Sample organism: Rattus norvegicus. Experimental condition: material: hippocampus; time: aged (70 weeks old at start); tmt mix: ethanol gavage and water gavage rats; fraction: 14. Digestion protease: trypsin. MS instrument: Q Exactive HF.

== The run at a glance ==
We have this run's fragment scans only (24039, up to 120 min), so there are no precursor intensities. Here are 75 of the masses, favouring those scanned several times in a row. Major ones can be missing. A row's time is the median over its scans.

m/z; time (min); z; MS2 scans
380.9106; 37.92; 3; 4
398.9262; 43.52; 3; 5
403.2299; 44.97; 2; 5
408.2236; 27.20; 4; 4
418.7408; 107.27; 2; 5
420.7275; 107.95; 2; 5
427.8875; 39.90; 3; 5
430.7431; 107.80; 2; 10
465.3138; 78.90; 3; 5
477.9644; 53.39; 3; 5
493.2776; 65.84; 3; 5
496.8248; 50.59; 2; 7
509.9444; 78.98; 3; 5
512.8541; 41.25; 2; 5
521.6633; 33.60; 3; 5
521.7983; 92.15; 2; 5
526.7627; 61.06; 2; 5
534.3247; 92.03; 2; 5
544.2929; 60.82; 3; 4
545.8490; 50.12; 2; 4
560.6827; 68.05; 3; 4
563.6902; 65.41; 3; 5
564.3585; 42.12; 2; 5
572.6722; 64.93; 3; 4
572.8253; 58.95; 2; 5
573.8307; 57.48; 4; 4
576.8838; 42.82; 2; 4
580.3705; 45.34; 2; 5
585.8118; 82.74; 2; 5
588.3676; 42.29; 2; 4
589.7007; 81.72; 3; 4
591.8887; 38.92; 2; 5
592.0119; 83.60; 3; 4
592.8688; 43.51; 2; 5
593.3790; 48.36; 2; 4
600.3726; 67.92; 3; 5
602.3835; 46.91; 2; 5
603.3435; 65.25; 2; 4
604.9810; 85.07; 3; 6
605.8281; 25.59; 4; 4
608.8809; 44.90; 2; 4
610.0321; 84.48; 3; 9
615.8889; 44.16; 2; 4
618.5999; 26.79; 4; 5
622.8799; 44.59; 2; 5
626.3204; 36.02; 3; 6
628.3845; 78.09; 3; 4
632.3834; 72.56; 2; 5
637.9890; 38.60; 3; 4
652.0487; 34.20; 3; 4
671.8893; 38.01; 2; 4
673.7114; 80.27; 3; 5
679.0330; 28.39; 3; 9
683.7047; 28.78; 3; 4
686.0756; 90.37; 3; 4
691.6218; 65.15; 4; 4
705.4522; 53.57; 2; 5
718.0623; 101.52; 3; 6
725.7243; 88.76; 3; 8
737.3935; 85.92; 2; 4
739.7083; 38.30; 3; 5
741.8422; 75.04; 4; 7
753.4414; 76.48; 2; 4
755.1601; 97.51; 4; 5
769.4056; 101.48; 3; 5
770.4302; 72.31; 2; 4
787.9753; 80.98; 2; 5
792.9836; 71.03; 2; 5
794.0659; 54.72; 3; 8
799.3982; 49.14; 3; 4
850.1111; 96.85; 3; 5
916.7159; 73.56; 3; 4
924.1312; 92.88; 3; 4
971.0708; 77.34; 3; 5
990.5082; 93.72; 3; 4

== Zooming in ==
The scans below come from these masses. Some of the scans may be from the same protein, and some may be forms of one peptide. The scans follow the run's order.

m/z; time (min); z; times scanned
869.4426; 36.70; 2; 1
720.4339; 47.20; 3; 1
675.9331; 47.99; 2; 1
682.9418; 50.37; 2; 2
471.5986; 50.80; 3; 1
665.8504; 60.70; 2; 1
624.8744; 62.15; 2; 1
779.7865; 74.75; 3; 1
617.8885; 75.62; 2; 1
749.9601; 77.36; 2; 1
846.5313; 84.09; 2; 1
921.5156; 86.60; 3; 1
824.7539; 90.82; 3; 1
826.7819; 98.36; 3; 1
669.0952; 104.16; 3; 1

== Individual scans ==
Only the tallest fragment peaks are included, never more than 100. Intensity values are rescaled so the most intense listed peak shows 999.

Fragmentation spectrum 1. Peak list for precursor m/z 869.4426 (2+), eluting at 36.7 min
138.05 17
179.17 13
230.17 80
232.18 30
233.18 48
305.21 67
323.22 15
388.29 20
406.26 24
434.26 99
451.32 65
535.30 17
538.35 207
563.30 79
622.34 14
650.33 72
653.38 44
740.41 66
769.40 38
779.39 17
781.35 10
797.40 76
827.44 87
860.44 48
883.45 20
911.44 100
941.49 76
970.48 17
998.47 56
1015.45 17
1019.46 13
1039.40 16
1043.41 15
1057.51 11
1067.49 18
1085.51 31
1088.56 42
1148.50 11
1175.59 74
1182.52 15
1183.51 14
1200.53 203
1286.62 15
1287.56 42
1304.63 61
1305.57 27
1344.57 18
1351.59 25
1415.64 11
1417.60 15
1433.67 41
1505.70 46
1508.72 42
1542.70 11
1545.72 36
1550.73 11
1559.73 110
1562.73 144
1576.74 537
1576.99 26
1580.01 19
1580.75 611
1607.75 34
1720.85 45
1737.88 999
Possible identities:
#1 [TMTpro]-EESFNSSDSK[TMTpro], 0.99
From: Ribosome quality control complex subunit NEMF (Nemf, A0A8I6A9M7)
Fragment annotation: {"305.21": "cleaved tag", "406.26": "a1", "434.26": "b1", "451.32": "y1", "535.30": "a2", "538.35": "y2", "563.30": "b2", "622.34": "a3", "650.33": "b3", "653.38": "y3", "740.41": "y4", "769.40": "a4", "779.39": "b4-H2O", "797.40": "b4", "827.44": "y5", "860.44": "p-H2O(2+)", "883.45": "a5", "911.44": "b5", "941.49": "y6", "970.48": "a6", "998.47": "b6", "1057.51": "a7", "1067.49": "b7-H2O", "1085.51": "b7", "1088.56": "y7", "1175.59": "y8", "1182.52": "b8-H2O", "1183.51": "b8-NH3", "1200.53": "b8", "1286.62": "y9-H2O", "1287.56": "b9", "1304.63": "y9", "1737.88": "p"}

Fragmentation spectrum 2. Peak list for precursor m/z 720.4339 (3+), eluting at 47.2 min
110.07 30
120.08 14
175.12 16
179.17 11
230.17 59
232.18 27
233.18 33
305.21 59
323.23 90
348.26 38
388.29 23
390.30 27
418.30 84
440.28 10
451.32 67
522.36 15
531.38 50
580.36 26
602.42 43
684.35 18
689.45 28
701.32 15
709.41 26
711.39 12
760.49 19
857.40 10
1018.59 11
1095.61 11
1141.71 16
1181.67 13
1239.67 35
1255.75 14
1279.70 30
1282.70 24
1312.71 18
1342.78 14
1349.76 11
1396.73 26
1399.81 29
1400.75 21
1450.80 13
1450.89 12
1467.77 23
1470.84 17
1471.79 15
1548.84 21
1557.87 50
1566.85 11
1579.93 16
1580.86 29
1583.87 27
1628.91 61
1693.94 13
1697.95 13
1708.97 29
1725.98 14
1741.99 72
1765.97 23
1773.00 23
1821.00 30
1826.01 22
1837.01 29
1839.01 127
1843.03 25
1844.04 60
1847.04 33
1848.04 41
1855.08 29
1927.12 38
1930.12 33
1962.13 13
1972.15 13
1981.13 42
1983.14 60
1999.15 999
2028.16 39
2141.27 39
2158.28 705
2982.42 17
Possible identities:
#1 [TMTpro]-LLASAGSNK[TMTpro]EEK[TMTpro], 0.99
From: Ribosome quality control complex subunit NEMF (Nemf, A0A8I6A9M7)
Fragment annotation: {"305.21": "cleaved tag", "390.30": "a1", "418.30": "b1", "451.32": "y1", "531.38": "b2", "580.36": "y2", "602.42": "b3", "689.45": "b4", "709.41": "y3", "760.49": "b5", "1018.59": "b8", "1141.71": "y4", "1255.75": "y5", "1342.78": "y6", "1399.81": "y7", "1450.89": "b9", "1470.84": "y8", "1557.87": "y9", "1579.93": "b10", "1628.91": "y10", "1708.97": "b11", "1741.99": "y11"}

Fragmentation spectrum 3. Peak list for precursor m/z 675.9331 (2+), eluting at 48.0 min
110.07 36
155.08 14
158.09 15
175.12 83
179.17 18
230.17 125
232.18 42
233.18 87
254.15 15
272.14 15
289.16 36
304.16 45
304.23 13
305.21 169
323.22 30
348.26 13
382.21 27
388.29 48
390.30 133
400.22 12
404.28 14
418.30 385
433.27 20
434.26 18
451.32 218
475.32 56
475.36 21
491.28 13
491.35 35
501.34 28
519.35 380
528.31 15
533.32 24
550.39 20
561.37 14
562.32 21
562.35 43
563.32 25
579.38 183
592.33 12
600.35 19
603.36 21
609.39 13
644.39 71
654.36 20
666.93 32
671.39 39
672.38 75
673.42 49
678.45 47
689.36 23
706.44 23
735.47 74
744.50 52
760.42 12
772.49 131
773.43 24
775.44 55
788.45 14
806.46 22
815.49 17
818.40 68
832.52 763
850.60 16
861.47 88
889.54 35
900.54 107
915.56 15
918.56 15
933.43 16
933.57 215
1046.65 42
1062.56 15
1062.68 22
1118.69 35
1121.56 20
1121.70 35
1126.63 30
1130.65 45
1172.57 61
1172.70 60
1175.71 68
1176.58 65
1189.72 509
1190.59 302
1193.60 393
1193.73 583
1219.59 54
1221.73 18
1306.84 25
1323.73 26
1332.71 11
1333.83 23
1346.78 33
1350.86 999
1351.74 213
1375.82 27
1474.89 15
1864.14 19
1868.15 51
Possible identities:
#1 [TMTpro]-LTPGVQK[TMTpro], 0.99
From: Ribosome quality control complex subunit NEMF (Nemf, A0A8I6A9M7)
Fragment annotation: {"254.15": "internal PGV", "305.21": "cleaved tag", "382.21": "internal PGVQ", "390.30": "a1", "418.30": "b1", "451.32": "y1", "491.35": "a2", "501.34": "b2-H2O", "519.35": "b2", "561.37": "y2-H2O", "562.35": "y2-NH3", "579.38": "y2", "666.93": "p-H2O(2+)", "673.42": "b4", "678.45": "y3", "735.47": "y4", "744.50": "a5", "772.49": "b5", "815.49": "y5-NH3", "832.52": "y5", "900.54": "b6", "915.56": "y6-H2O", "933.57": "y6", "1350.86": "p"}
Likely also present: [TMTpro]-LDELSAENR (2+), giving y1 175.12, y2 289.16, b2 533.32, y6 689.36, y7 818.40, y8 933.43, b7 1062.56

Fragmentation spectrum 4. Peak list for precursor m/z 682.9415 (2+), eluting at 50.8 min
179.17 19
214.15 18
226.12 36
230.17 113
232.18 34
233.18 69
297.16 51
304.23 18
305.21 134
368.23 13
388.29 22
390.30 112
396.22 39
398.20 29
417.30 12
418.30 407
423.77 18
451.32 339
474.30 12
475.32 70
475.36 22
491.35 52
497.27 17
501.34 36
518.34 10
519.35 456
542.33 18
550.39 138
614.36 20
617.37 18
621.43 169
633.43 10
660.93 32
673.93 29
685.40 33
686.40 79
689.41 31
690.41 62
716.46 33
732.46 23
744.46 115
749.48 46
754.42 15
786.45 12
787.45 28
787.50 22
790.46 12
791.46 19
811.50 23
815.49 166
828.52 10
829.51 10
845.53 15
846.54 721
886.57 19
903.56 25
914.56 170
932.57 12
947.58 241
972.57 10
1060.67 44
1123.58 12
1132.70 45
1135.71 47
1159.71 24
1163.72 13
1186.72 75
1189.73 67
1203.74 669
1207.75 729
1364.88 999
Possible identities:
#1 [TMTpro]-LTPQAVK[TMTpro], 0.99
From: Eukaryotic translation initiation factor 2 subunit 1 (Eif2s1, P68101)
Fragment annotation: {"226.12": "internal PQ", "297.16": "internal PQA", "305.21": "cleaved tag", "390.30": "a1", "396.22": "internal PQAV", "398.20": "internal TPQA", "418.30": "b1", "423.77": "y5(2+)", "451.32": "y1", "474.30": "y6(2+)", "491.35": "a2", "501.34": "b2-H2O", "519.35": "b2", "550.39": "y2", "621.43": "y3", "673.93": "p-H2O(2+)", "716.46": "a4", "732.46": "y4-NH3", "744.46": "b4", "749.48": "y4", "787.50": "a5", "815.49": "b5", "829.51": "y5-NH3", "846.54": "y5", "886.57": "a6", "914.56": "b6", "947.58": "y6", "1364.88": "p"}

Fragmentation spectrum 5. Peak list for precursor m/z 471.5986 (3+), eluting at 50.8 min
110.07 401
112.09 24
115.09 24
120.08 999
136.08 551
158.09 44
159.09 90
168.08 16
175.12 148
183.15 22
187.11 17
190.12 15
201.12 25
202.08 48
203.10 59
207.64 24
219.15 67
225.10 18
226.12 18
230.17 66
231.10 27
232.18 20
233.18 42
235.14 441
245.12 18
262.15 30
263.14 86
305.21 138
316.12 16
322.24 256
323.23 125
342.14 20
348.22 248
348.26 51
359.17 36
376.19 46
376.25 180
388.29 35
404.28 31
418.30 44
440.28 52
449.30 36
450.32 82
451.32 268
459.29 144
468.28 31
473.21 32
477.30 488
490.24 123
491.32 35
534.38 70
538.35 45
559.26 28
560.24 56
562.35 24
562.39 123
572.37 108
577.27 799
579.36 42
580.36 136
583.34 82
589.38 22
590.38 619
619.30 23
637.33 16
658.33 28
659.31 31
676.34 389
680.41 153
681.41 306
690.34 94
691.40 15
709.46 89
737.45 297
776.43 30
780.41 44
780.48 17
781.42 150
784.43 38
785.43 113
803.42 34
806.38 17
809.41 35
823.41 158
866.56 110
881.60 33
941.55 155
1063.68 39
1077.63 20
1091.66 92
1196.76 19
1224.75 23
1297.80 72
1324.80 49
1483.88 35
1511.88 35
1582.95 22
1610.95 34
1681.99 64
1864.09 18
Possible identities:
#1 [TMTpro]-ATLFVSNNSR, 0.99
From: Chronophin (Pdxp, Q8VD52)
Fragment annotation: {"112.09": "immonium R-NH3", "120.08": "immonium F", "158.09": "y1-NH3", "175.12": "y1", "187.11": "internal VS", "202.08": "internal SN", "245.12": "y2-NH3", "262.15": "y2", "305.21": "cleaved tag", "316.12": "internal SNN", "348.26": "a1", "359.17": "y3-NH3", "376.19": "y3", "376.25": "b1", "449.30": "a2", "459.29": "b2-H2O", "473.21": "y4-NH3", "477.30": "b2", "490.24": "y4", "559.26": "y5-H2O", "560.24": "y5-NH3", "562.39": "a3", "572.37": "b3-H2O", "577.27": "y5", "590.38": "b3", "658.33": "y6-H2O", "659.31": "y6-NH3", "676.34": "y6", "709.46": "a4", "737.45": "b4", "806.38": "y7-NH3", "823.41": "y7"}

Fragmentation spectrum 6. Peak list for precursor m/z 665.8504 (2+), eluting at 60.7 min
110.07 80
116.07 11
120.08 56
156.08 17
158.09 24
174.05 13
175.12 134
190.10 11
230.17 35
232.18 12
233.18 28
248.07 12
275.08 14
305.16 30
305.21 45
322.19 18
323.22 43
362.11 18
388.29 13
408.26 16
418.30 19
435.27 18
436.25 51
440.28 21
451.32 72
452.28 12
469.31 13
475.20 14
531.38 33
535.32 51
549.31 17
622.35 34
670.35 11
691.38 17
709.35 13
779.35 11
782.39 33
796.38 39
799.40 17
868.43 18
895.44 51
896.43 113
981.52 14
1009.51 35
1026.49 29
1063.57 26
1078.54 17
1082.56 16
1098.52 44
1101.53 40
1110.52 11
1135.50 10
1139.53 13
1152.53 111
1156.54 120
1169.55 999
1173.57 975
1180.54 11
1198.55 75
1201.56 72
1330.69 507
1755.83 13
Possible identities:
#1 [TMTpro]-MVSC[Carbamidomethyl]NIFR, 0.99
From: Serine/threonine-protein phosphatase 2A 56 kDa regulatory subunit (Ppp2r5e, A0ABK0LBC2)
Fragment annotation: {"120.08": "immonium F", "158.09": "y1-NH3", "175.12": "y1", "305.16": "y2-NH3", "305.21": "cleaved tag", "322.19": "y2", "408.26": "a1", "435.27": "y3", "436.25": "b1", "535.32": "b2", "549.31": "y4", "622.35": "b3", "709.35": "y5", "779.35": "y6-NH3", "782.39": "b4", "796.38": "y6", "868.43": "a5", "895.44": "y7", "896.43": "b5", "981.52": "a6", "1009.51": "b6", "1330.69": "p"}

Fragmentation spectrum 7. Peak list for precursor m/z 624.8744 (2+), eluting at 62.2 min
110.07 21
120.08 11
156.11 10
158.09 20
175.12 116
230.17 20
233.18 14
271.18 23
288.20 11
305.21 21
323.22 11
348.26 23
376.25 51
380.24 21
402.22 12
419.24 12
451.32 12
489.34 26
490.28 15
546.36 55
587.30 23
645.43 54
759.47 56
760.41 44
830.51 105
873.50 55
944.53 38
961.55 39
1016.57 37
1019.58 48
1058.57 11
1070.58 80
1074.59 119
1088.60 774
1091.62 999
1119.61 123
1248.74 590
Possible identities:
#1 [TMTpro]-ALGVNAMLR, 0.99
From: Cellular retinoic acid-binding protein 1 (Crabp1, P62966)
Fragment annotation: {"158.09": "y1-NH3", "175.12": "y1", "271.18": "y2-NH3", "288.20": "y2", "305.21": "cleaved tag", "348.26": "a1", "376.25": "b1", "402.22": "y3-NH3", "419.24": "y3", "489.34": "b2", "490.28": "y4", "546.36": "b3", "587.30": "y5-NH3", "645.43": "b4", "759.47": "b5", "760.41": "y7", "830.51": "b6", "873.50": "y8", "961.55": "b7", "1248.74": "p"}

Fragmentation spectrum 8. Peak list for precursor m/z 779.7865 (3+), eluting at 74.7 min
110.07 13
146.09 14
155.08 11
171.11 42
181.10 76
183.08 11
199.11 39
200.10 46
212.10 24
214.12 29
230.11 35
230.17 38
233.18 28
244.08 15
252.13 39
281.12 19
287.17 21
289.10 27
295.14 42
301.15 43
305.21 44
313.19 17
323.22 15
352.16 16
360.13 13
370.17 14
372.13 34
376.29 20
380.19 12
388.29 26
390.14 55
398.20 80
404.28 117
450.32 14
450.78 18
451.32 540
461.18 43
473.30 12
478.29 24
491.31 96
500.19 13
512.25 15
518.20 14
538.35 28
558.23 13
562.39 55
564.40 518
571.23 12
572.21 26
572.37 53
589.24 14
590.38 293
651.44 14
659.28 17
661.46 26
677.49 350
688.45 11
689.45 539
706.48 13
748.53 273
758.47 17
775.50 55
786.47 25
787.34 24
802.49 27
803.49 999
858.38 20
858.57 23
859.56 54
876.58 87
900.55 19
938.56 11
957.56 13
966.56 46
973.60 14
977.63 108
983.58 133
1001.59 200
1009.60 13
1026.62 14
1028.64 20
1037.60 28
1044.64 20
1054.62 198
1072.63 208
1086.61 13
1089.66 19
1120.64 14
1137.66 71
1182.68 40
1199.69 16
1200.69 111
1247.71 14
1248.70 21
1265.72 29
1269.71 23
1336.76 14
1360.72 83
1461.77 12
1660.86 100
Possible identities:
#1 [TMTpro]-VSVVNPTAQC[Carbamidomethyl]TQALLK[TMTpro], 0.99
From: Glypican 4 (Gpc4, Q642B0)
Fragment annotation: {"171.11": "internal PT-CO", "181.10": "internal PT-H2O", "199.11": "internal PT", "200.10": "internal AQ", "212.10": "internal NP", "214.12": "internal VN", "230.11": "internal TQ", "289.10": "internal QC[Carbamidomethyl]", "301.15": "internal TAQ", "305.21": "cleaved tag", "313.19": "internal VVN", "360.13": "internal AQC[Carbamidomethyl]", "372.13": "internal QC[Carbamidomethyl]T-H2O", "376.29": "a1", "390.14": "internal QC[Carbamidomethyl]T", "398.20": "internal PTAQ", "404.28": "b1", "451.32": "y1", "461.18": "internal TAQC[Carbamidomethyl]", "473.30": "b2-H2O", "491.31": "b2", "518.20": "internal QC[Carbamidomethyl]TQ", "558.23": "internal PTAQC[Carbamidomethyl]", "562.39": "a3", "564.40": "y2", "572.37": "b3-H2O", "590.38": "b3", "659.28": "internal PTAQC[Carbamidomethyl]T", "661.46": "a4", "677.49": "y3", "689.45": "b4", "748.53": "y4", "775.50": "a5", "786.47": "b5-NH3", "803.49": "b5", "859.56": "y5-NH3", "876.58": "y5", "900.55": "b6", "973.60": "a7", "977.63": "y6", "983.58": "b7-H2O", "1001.59": "b7", "1044.64": "a8", "1054.62": "b8-H2O", "1072.63": "b8", "1120.64": "y7-NH3", "1137.66": "y7", "1182.68": "b9-H2O", "1200.69": "b9", "1247.71": "y8-H2O", "1248.70": "y8-NH3", "1265.72": "y8", "1336.76": "y9", "1360.72": "b10", "1461.77": "b11", "1660.86": "b13"}

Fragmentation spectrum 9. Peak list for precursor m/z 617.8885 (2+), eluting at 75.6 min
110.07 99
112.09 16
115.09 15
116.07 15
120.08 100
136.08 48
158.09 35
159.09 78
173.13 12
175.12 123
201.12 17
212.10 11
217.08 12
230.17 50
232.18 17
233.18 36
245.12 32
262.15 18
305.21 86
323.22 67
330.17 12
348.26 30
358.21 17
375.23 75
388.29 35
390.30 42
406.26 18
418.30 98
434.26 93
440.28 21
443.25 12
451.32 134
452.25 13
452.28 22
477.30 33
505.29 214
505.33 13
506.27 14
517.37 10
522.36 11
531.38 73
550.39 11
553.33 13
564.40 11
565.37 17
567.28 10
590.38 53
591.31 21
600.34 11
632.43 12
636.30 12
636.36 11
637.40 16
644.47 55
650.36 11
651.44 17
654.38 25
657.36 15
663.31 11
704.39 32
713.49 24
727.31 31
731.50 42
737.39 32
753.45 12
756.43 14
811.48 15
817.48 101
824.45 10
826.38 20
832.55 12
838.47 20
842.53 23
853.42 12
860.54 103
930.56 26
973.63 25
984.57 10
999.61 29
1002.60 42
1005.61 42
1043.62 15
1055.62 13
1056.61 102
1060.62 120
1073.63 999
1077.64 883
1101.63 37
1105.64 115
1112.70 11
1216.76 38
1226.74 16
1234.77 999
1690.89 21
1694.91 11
Possible identities:
#1 [TMTpro]-ILLSELSR, 0.75
#2 [TMTpro]-LLISELSR, 0.10
#3 [TMTpro]-LLLSEISR, 0.10
Leucine and isoleucine cannot be told apart here.
From: Eukaryotic translation initiation factor 2 subunit 1 (Eif2s1, P68101) (or a close relative)
Fragment annotation (best match): {"112.09": "immonium R-NH3", "158.09": "y1-NH3", "175.12": "y1", "245.12": "y2-NH3", "262.15": "y2", "305.21": "cleaved tag", "358.21": "y3-NH3", "375.23": "y3", "390.30": "a1", "418.30": "b1", "531.38": "b2", "591.31": "y5", "644.47": "b3", "704.39": "y6", "713.49": "b4-H2O", "731.50": "b4", "817.48": "y7", "832.55": "a5", "842.53": "b5-H2O", "860.54": "b5", "973.63": "b6", "1234.77": "p"}

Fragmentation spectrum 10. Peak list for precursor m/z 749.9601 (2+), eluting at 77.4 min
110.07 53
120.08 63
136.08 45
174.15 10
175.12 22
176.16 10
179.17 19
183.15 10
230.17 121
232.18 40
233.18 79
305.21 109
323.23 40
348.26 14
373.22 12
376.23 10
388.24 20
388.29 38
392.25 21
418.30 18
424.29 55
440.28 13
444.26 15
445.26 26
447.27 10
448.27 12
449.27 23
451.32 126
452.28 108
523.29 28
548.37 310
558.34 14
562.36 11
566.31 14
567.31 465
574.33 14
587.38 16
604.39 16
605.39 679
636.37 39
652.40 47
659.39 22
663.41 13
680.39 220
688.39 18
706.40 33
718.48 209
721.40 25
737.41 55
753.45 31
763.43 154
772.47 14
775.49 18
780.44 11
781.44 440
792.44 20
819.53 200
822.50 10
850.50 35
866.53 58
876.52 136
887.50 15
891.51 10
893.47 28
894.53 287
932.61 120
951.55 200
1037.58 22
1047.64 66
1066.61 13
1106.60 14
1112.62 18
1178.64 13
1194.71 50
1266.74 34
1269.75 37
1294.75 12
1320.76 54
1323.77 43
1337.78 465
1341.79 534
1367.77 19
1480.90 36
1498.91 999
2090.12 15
Possible identities:
#1 [TMTpro]-FDITIGPK[TMTpro], 0.99
From: AP-3 complex subunit mu-1 (Ap3m1, P53676)
Fragment annotation: {"120.08": "immonium F", "305.21": "cleaved tag", "424.29": "a1", "451.32": "y1", "452.28": "b1", "548.37": "y2", "567.31": "b2", "587.38": "y3-H2O", "605.39": "y3", "652.40": "a3", "680.39": "b3", "718.48": "y4", "753.45": "a4", "763.43": "b4-H2O", "781.44": "b4", "819.53": "y5", "866.53": "a5", "876.52": "b5-H2O", "894.53": "b5", "932.61": "y6", "951.55": "b6", "1047.64": "y7", "1498.91": "p"}

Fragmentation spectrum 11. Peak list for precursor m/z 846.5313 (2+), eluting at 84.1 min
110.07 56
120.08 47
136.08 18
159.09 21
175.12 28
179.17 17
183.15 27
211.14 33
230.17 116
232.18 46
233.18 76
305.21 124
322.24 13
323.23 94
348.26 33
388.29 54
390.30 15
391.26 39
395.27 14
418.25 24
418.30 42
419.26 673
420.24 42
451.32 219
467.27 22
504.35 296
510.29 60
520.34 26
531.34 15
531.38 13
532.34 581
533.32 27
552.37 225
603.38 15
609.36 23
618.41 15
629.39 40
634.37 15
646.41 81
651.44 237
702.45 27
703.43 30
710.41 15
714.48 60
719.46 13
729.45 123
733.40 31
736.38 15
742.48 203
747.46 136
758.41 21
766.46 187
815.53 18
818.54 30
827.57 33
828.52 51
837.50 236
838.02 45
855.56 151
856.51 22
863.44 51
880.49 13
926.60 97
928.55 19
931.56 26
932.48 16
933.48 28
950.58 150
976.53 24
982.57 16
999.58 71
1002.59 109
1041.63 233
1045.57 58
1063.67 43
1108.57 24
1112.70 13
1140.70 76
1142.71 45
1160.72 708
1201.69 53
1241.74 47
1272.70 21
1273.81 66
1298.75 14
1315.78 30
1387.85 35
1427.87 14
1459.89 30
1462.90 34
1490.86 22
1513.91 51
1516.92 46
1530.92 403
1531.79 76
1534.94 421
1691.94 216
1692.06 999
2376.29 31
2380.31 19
Possible identities:
#1 [TMTpro]-VQPLLISADK[TMTpro], 0.95
From: PHD finger protein 21B (Phf21b, A0ABK0LLJ6)
Fragment annotation: {"305.21": "cleaved tag", "419.26": "y5(2+)", "451.32": "y1", "504.35": "a2", "532.34": "b2", "629.39": "b3", "714.48": "a4", "742.48": "b4", "827.57": "a5", "837.50": "y5", "838.02": "p-NH3(2+)", "855.56": "b5", "950.58": "y6", "1063.67": "y7", "1142.71": "y8-H2O", "1160.72": "y8", "1241.74": "b9", "1692.06": "p"}

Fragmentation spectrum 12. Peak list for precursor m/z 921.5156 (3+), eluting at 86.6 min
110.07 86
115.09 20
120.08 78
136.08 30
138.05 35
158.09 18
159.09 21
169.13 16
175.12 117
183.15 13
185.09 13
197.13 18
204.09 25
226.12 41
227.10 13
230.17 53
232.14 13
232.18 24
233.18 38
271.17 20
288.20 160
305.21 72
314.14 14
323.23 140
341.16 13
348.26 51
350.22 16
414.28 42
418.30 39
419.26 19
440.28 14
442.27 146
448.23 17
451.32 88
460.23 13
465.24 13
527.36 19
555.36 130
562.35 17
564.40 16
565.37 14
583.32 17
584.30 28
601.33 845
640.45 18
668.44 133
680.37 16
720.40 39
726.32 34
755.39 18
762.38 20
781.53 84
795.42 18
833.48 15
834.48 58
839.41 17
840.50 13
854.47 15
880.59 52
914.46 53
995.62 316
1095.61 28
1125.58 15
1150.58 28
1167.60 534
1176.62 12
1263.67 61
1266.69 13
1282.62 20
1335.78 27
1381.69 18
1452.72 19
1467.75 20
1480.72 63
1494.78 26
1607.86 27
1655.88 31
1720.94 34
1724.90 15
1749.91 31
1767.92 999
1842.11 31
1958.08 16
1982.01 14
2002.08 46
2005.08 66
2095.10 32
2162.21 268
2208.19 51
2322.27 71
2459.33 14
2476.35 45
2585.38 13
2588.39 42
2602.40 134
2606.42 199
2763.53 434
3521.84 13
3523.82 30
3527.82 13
Possible identities:
#1 [TMTpro]-HLILVDPWGFPLRPTDPSEIR, 0.99
From: (Lyso)-N-acylphosphatidylethanolamine lipase (Abhd4, A0A8I6ADA8)
Fragment annotation: {"110.07": "immonium H", "120.08": "immonium F", "158.09": "y1-NH3", "159.09": "immonium W", "175.12": "y1", "185.09": "internal PS", "271.17": "y2-NH3", "288.20": "y2", "305.21": "cleaved tag", "314.14": "internal PTD", "341.16": "internal PWG", "414.28": "a1", "442.27": "b1", "527.36": "a2", "555.36": "b2", "583.32": "y5-H2O", "584.30": "y5-NH3", "601.33": "y5", "640.45": "a3", "668.44": "b3", "680.37": "internal PLRPTD", "781.53": "b4", "880.59": "b5", "914.46": "y8", "995.62": "b6", "1263.67": "y11-NH3", "1335.78": "b9", "1467.75": "y13-NH3", "1749.91": "y15-H2O", "1767.92": "y15", "1982.01": "y17", "2095.10": "y18", "2162.21": "b16", "2208.19": "y19"}

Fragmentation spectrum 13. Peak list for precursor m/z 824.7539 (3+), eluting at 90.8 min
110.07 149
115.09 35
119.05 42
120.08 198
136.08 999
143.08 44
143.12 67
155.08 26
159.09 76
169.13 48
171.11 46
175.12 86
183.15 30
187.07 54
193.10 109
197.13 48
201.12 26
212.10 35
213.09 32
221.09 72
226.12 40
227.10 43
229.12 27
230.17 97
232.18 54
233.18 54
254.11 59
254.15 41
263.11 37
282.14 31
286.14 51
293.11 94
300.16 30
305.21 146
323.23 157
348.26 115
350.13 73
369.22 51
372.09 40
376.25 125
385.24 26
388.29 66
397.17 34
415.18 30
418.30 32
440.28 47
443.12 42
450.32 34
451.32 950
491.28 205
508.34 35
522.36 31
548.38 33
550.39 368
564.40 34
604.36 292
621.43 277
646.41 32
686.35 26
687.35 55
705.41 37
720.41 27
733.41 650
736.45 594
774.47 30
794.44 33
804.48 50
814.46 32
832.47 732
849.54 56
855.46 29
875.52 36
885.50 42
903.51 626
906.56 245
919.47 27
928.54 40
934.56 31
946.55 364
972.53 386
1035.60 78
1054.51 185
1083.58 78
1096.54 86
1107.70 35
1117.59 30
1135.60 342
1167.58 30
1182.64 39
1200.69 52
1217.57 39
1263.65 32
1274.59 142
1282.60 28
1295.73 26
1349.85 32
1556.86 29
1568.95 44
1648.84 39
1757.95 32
Possible identities:
#1 [TMTpro]-ADIEVAC[Trioxidation]YGYEGIDAVK[TMTpro], 0.90
From: Eukaryotic translation initiation factor 2 subunit 1 (Eif2s1, P68101)
Fragment annotation: {"136.08": "immonium Y", "143.12": "internal VA-CO", "171.11": "internal VA", "187.07": "internal EG", "193.10": "internal YG-CO", "201.12": "internal DI-CO", "221.09": "internal YG", "229.12": "internal DI", "282.14": "internal EVA-H2O", "286.14": "internal GID", "293.11": "internal YE", "300.16": "internal EVA", "305.21": "cleaved tag", "348.26": "a1", "350.13": "internal GYE", "372.09": "internal C[Trioxidation]YG", "376.25": "b1", "415.18": "internal EGID", "443.12": "internal AC[Trioxidation]YG", "451.32": "y1", "491.28": "b2", "550.39": "y2", "604.36": "b3", "621.43": "y3", "705.41": "a4", "733.41": "b4", "736.45": "y4", "804.48": "a5", "814.46": "b5-H2O", "832.47": "b5", "849.54": "y5", "875.52": "a6", "885.50": "b6-H2O", "903.51": "b6", "906.56": "y6", "1035.60": "y7", "1054.51": "b7", "1217.57": "b8", "1274.59": "b9"}

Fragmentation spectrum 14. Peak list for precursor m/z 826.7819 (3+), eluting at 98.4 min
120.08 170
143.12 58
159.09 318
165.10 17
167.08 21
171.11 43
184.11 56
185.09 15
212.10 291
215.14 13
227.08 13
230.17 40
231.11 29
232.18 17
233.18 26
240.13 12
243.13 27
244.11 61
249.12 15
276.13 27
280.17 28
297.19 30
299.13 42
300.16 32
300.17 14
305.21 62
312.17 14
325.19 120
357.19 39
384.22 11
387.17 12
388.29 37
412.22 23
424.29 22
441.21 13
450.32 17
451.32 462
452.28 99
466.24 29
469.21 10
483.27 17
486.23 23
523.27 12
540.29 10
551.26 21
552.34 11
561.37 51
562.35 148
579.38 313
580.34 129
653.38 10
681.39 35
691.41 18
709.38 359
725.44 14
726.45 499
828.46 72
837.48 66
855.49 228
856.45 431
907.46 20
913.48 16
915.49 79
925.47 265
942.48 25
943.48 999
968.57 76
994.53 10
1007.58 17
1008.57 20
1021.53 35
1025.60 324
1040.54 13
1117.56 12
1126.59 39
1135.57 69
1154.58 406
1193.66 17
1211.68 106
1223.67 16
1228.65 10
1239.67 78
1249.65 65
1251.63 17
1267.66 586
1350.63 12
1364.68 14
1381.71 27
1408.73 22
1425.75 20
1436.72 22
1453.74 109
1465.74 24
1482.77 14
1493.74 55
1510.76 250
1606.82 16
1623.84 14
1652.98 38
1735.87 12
Possible identities:
#1 [TMTpro]-FQEFSPNLWGLEFQK[TMTpro], 0.99
From: Ephrin-B2 (Efnb2, A6IWT6)
Fragment annotation: {"120.08": "immonium F", "143.12": "internal GL-CO", "159.09": "immonium W", "167.08": "internal SP-H2O", "171.11": "internal GL", "184.11": "internal PN-CO", "185.09": "internal SP", "212.10": "internal PN", "215.14": "internal LE-CO", "243.13": "internal LE", "244.11": "internal WG", "276.13": "internal FQ", "299.13": "internal SPN", "300.16": "internal GLE", "300.17": "internal LW", "305.21": "cleaved tag", "325.19": "internal PNL", "357.19": "internal LWG", "412.22": "internal SPNL", "424.29": "a1", "451.32": "y1", "452.28": "b1", "486.23": "internal WGLE", "552.34": "a2", "561.37": "y2-H2O", "562.35": "y2-NH3", "579.38": "y2", "580.34": "b2", "681.39": "a3", "709.38": "b3", "726.45": "y3", "828.46": "a4", "837.48": "y4-H2O", "855.49": "y4", "856.45": "b4", "915.49": "a5", "925.47": "b5-H2O", "943.48": "b5", "968.57": "y5", "1007.58": "y6-H2O", "1008.57": "y6-NH3", "1025.60": "y6", "1040.54": "b6", "1126.59": "a7", "1154.58": "b7", "1193.66": "y7-H2O", "1211.68": "y7", "1239.67": "p(2+)", "1249.65": "b8-H2O", "1267.66": "b8", "1425.75": "a9", "1436.72": "b9-NH3", "1453.74": "b9", "1482.77": "a10", "1493.74": "b10-NH3", "1510.76": "b10", "1606.82": "b11-NH3", "1623.84": "b11", "1735.87": "b12-NH3"}

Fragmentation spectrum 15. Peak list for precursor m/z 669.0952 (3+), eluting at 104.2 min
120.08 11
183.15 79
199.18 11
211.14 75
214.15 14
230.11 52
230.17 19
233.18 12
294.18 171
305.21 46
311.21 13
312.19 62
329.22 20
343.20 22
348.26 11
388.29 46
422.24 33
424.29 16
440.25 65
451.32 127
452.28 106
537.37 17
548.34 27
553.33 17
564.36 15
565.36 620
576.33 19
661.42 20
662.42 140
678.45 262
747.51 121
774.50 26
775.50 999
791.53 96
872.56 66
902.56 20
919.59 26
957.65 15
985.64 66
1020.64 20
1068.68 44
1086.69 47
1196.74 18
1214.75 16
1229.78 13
Possible identities:
#1 [TMTpro]-FLPLPLTQLLNK[TMTpro], 0.99
From: All-trans-retinol 13,14-reductase (Retsat, Q8VHE9)
Fragment annotation: {"120.08": "immonium F", "183.15": "internal LP-CO", "211.14": "internal LP", "230.11": "internal TQ", "294.18": "internal PLT-H2O", "305.21": "cleaved tag", "312.19": "internal PLT", "343.20": "internal LTQ", "424.29": "a1", "440.25": "internal PLTQ", "451.32": "y1", "452.28": "b1", "537.37": "a2", "548.34": "y2-NH3", "553.33": "internal PLTQL", "565.36": "b2", "661.42": "y3-NH3", "662.42": "b3", "678.45": "y3", "747.51": "a4", "774.50": "y4-NH3", "775.50": "b4", "791.53": "y4", "872.56": "b5", "902.56": "y5-NH3", "919.59": "y5", "957.65": "a6", "985.64": "b6", "1020.64": "y6", "1068.68": "b7-H2O", "1086.69": "b7", "1196.74": "b8-H2O", "1214.75": "b8"}

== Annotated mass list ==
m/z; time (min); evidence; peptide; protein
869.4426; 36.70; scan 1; [TMTpro]-EESFNSSDSK[TMTpro]; Nemf
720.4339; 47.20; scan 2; [TMTpro]-LLASAGSNK[TMTpro]EEK[TMTpro]; Nemf
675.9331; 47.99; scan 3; [TMTpro]-LTPGVQK[TMTpro]; Nemf
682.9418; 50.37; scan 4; [TMTpro]-LTPQAVK[TMTpro]; Eif2s1
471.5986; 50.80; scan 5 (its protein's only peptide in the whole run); [TMTpro]-ATLFVSNNSR; Pdxp (rests on one peptide)
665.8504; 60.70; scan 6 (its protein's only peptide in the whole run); [TMTpro]-MVSC[Carbamidomethyl]NIFR; Ppp2r5e (rests on one peptide)
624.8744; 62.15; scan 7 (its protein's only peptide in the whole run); [TMTpro]-ALGVNAMLR; Crabp1 (rests on one peptide)
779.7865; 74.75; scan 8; [TMTpro]-VSVVNPTAQC[Carbamidomethyl]TQALLK[TMTpro]; Gpc4
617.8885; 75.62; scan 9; [TMTpro]-ILLSELSR (I or L uncertain); Eif2s1 (or a close relative)
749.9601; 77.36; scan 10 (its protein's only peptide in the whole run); [TMTpro]-FDITIGPK[TMTpro]; Ap3m1 (rests on one peptide)
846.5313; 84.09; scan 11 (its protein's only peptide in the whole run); [TMTpro]-VQPLLISADK[TMTpro]; Phf21b (rests on one peptide)
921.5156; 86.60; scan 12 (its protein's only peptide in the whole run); [TMTpro]-HLILVDPWGFPLRPTDPSEIR; Abhd4 (rests on one peptide)
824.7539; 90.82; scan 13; [TMTpro]-ADIEVAC[Trioxidation]YGYEGIDAVK[TMTpro]; Eif2s1
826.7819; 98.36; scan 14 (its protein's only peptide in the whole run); [TMTpro]-FQEFSPNLWGLEFQK[TMTpro]; Efnb2 (rests on one peptide)
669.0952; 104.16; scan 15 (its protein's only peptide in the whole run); [TMTpro]-FLPLPLTQLLNK[TMTpro]; Retsat (rests on one peptide)

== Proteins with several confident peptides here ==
- Scans 1, 2 and 3: 3 peptides of Ribosome quality control complex subunit NEMF (Nemf, A0A8I6A9M7). These scans cover residues 791-800, 888-899 and 1005-1011 of its 1066 residues.
- Scans 4, 9 and 13: 3 peptides of Eukaryotic translation initiation factor 2 subunit 1 (Eif2s1, P68101). These scans cover residues 46-53, 184-190 and 193-209 of its 315 residues. 1 of the peptides could also come from a close relative.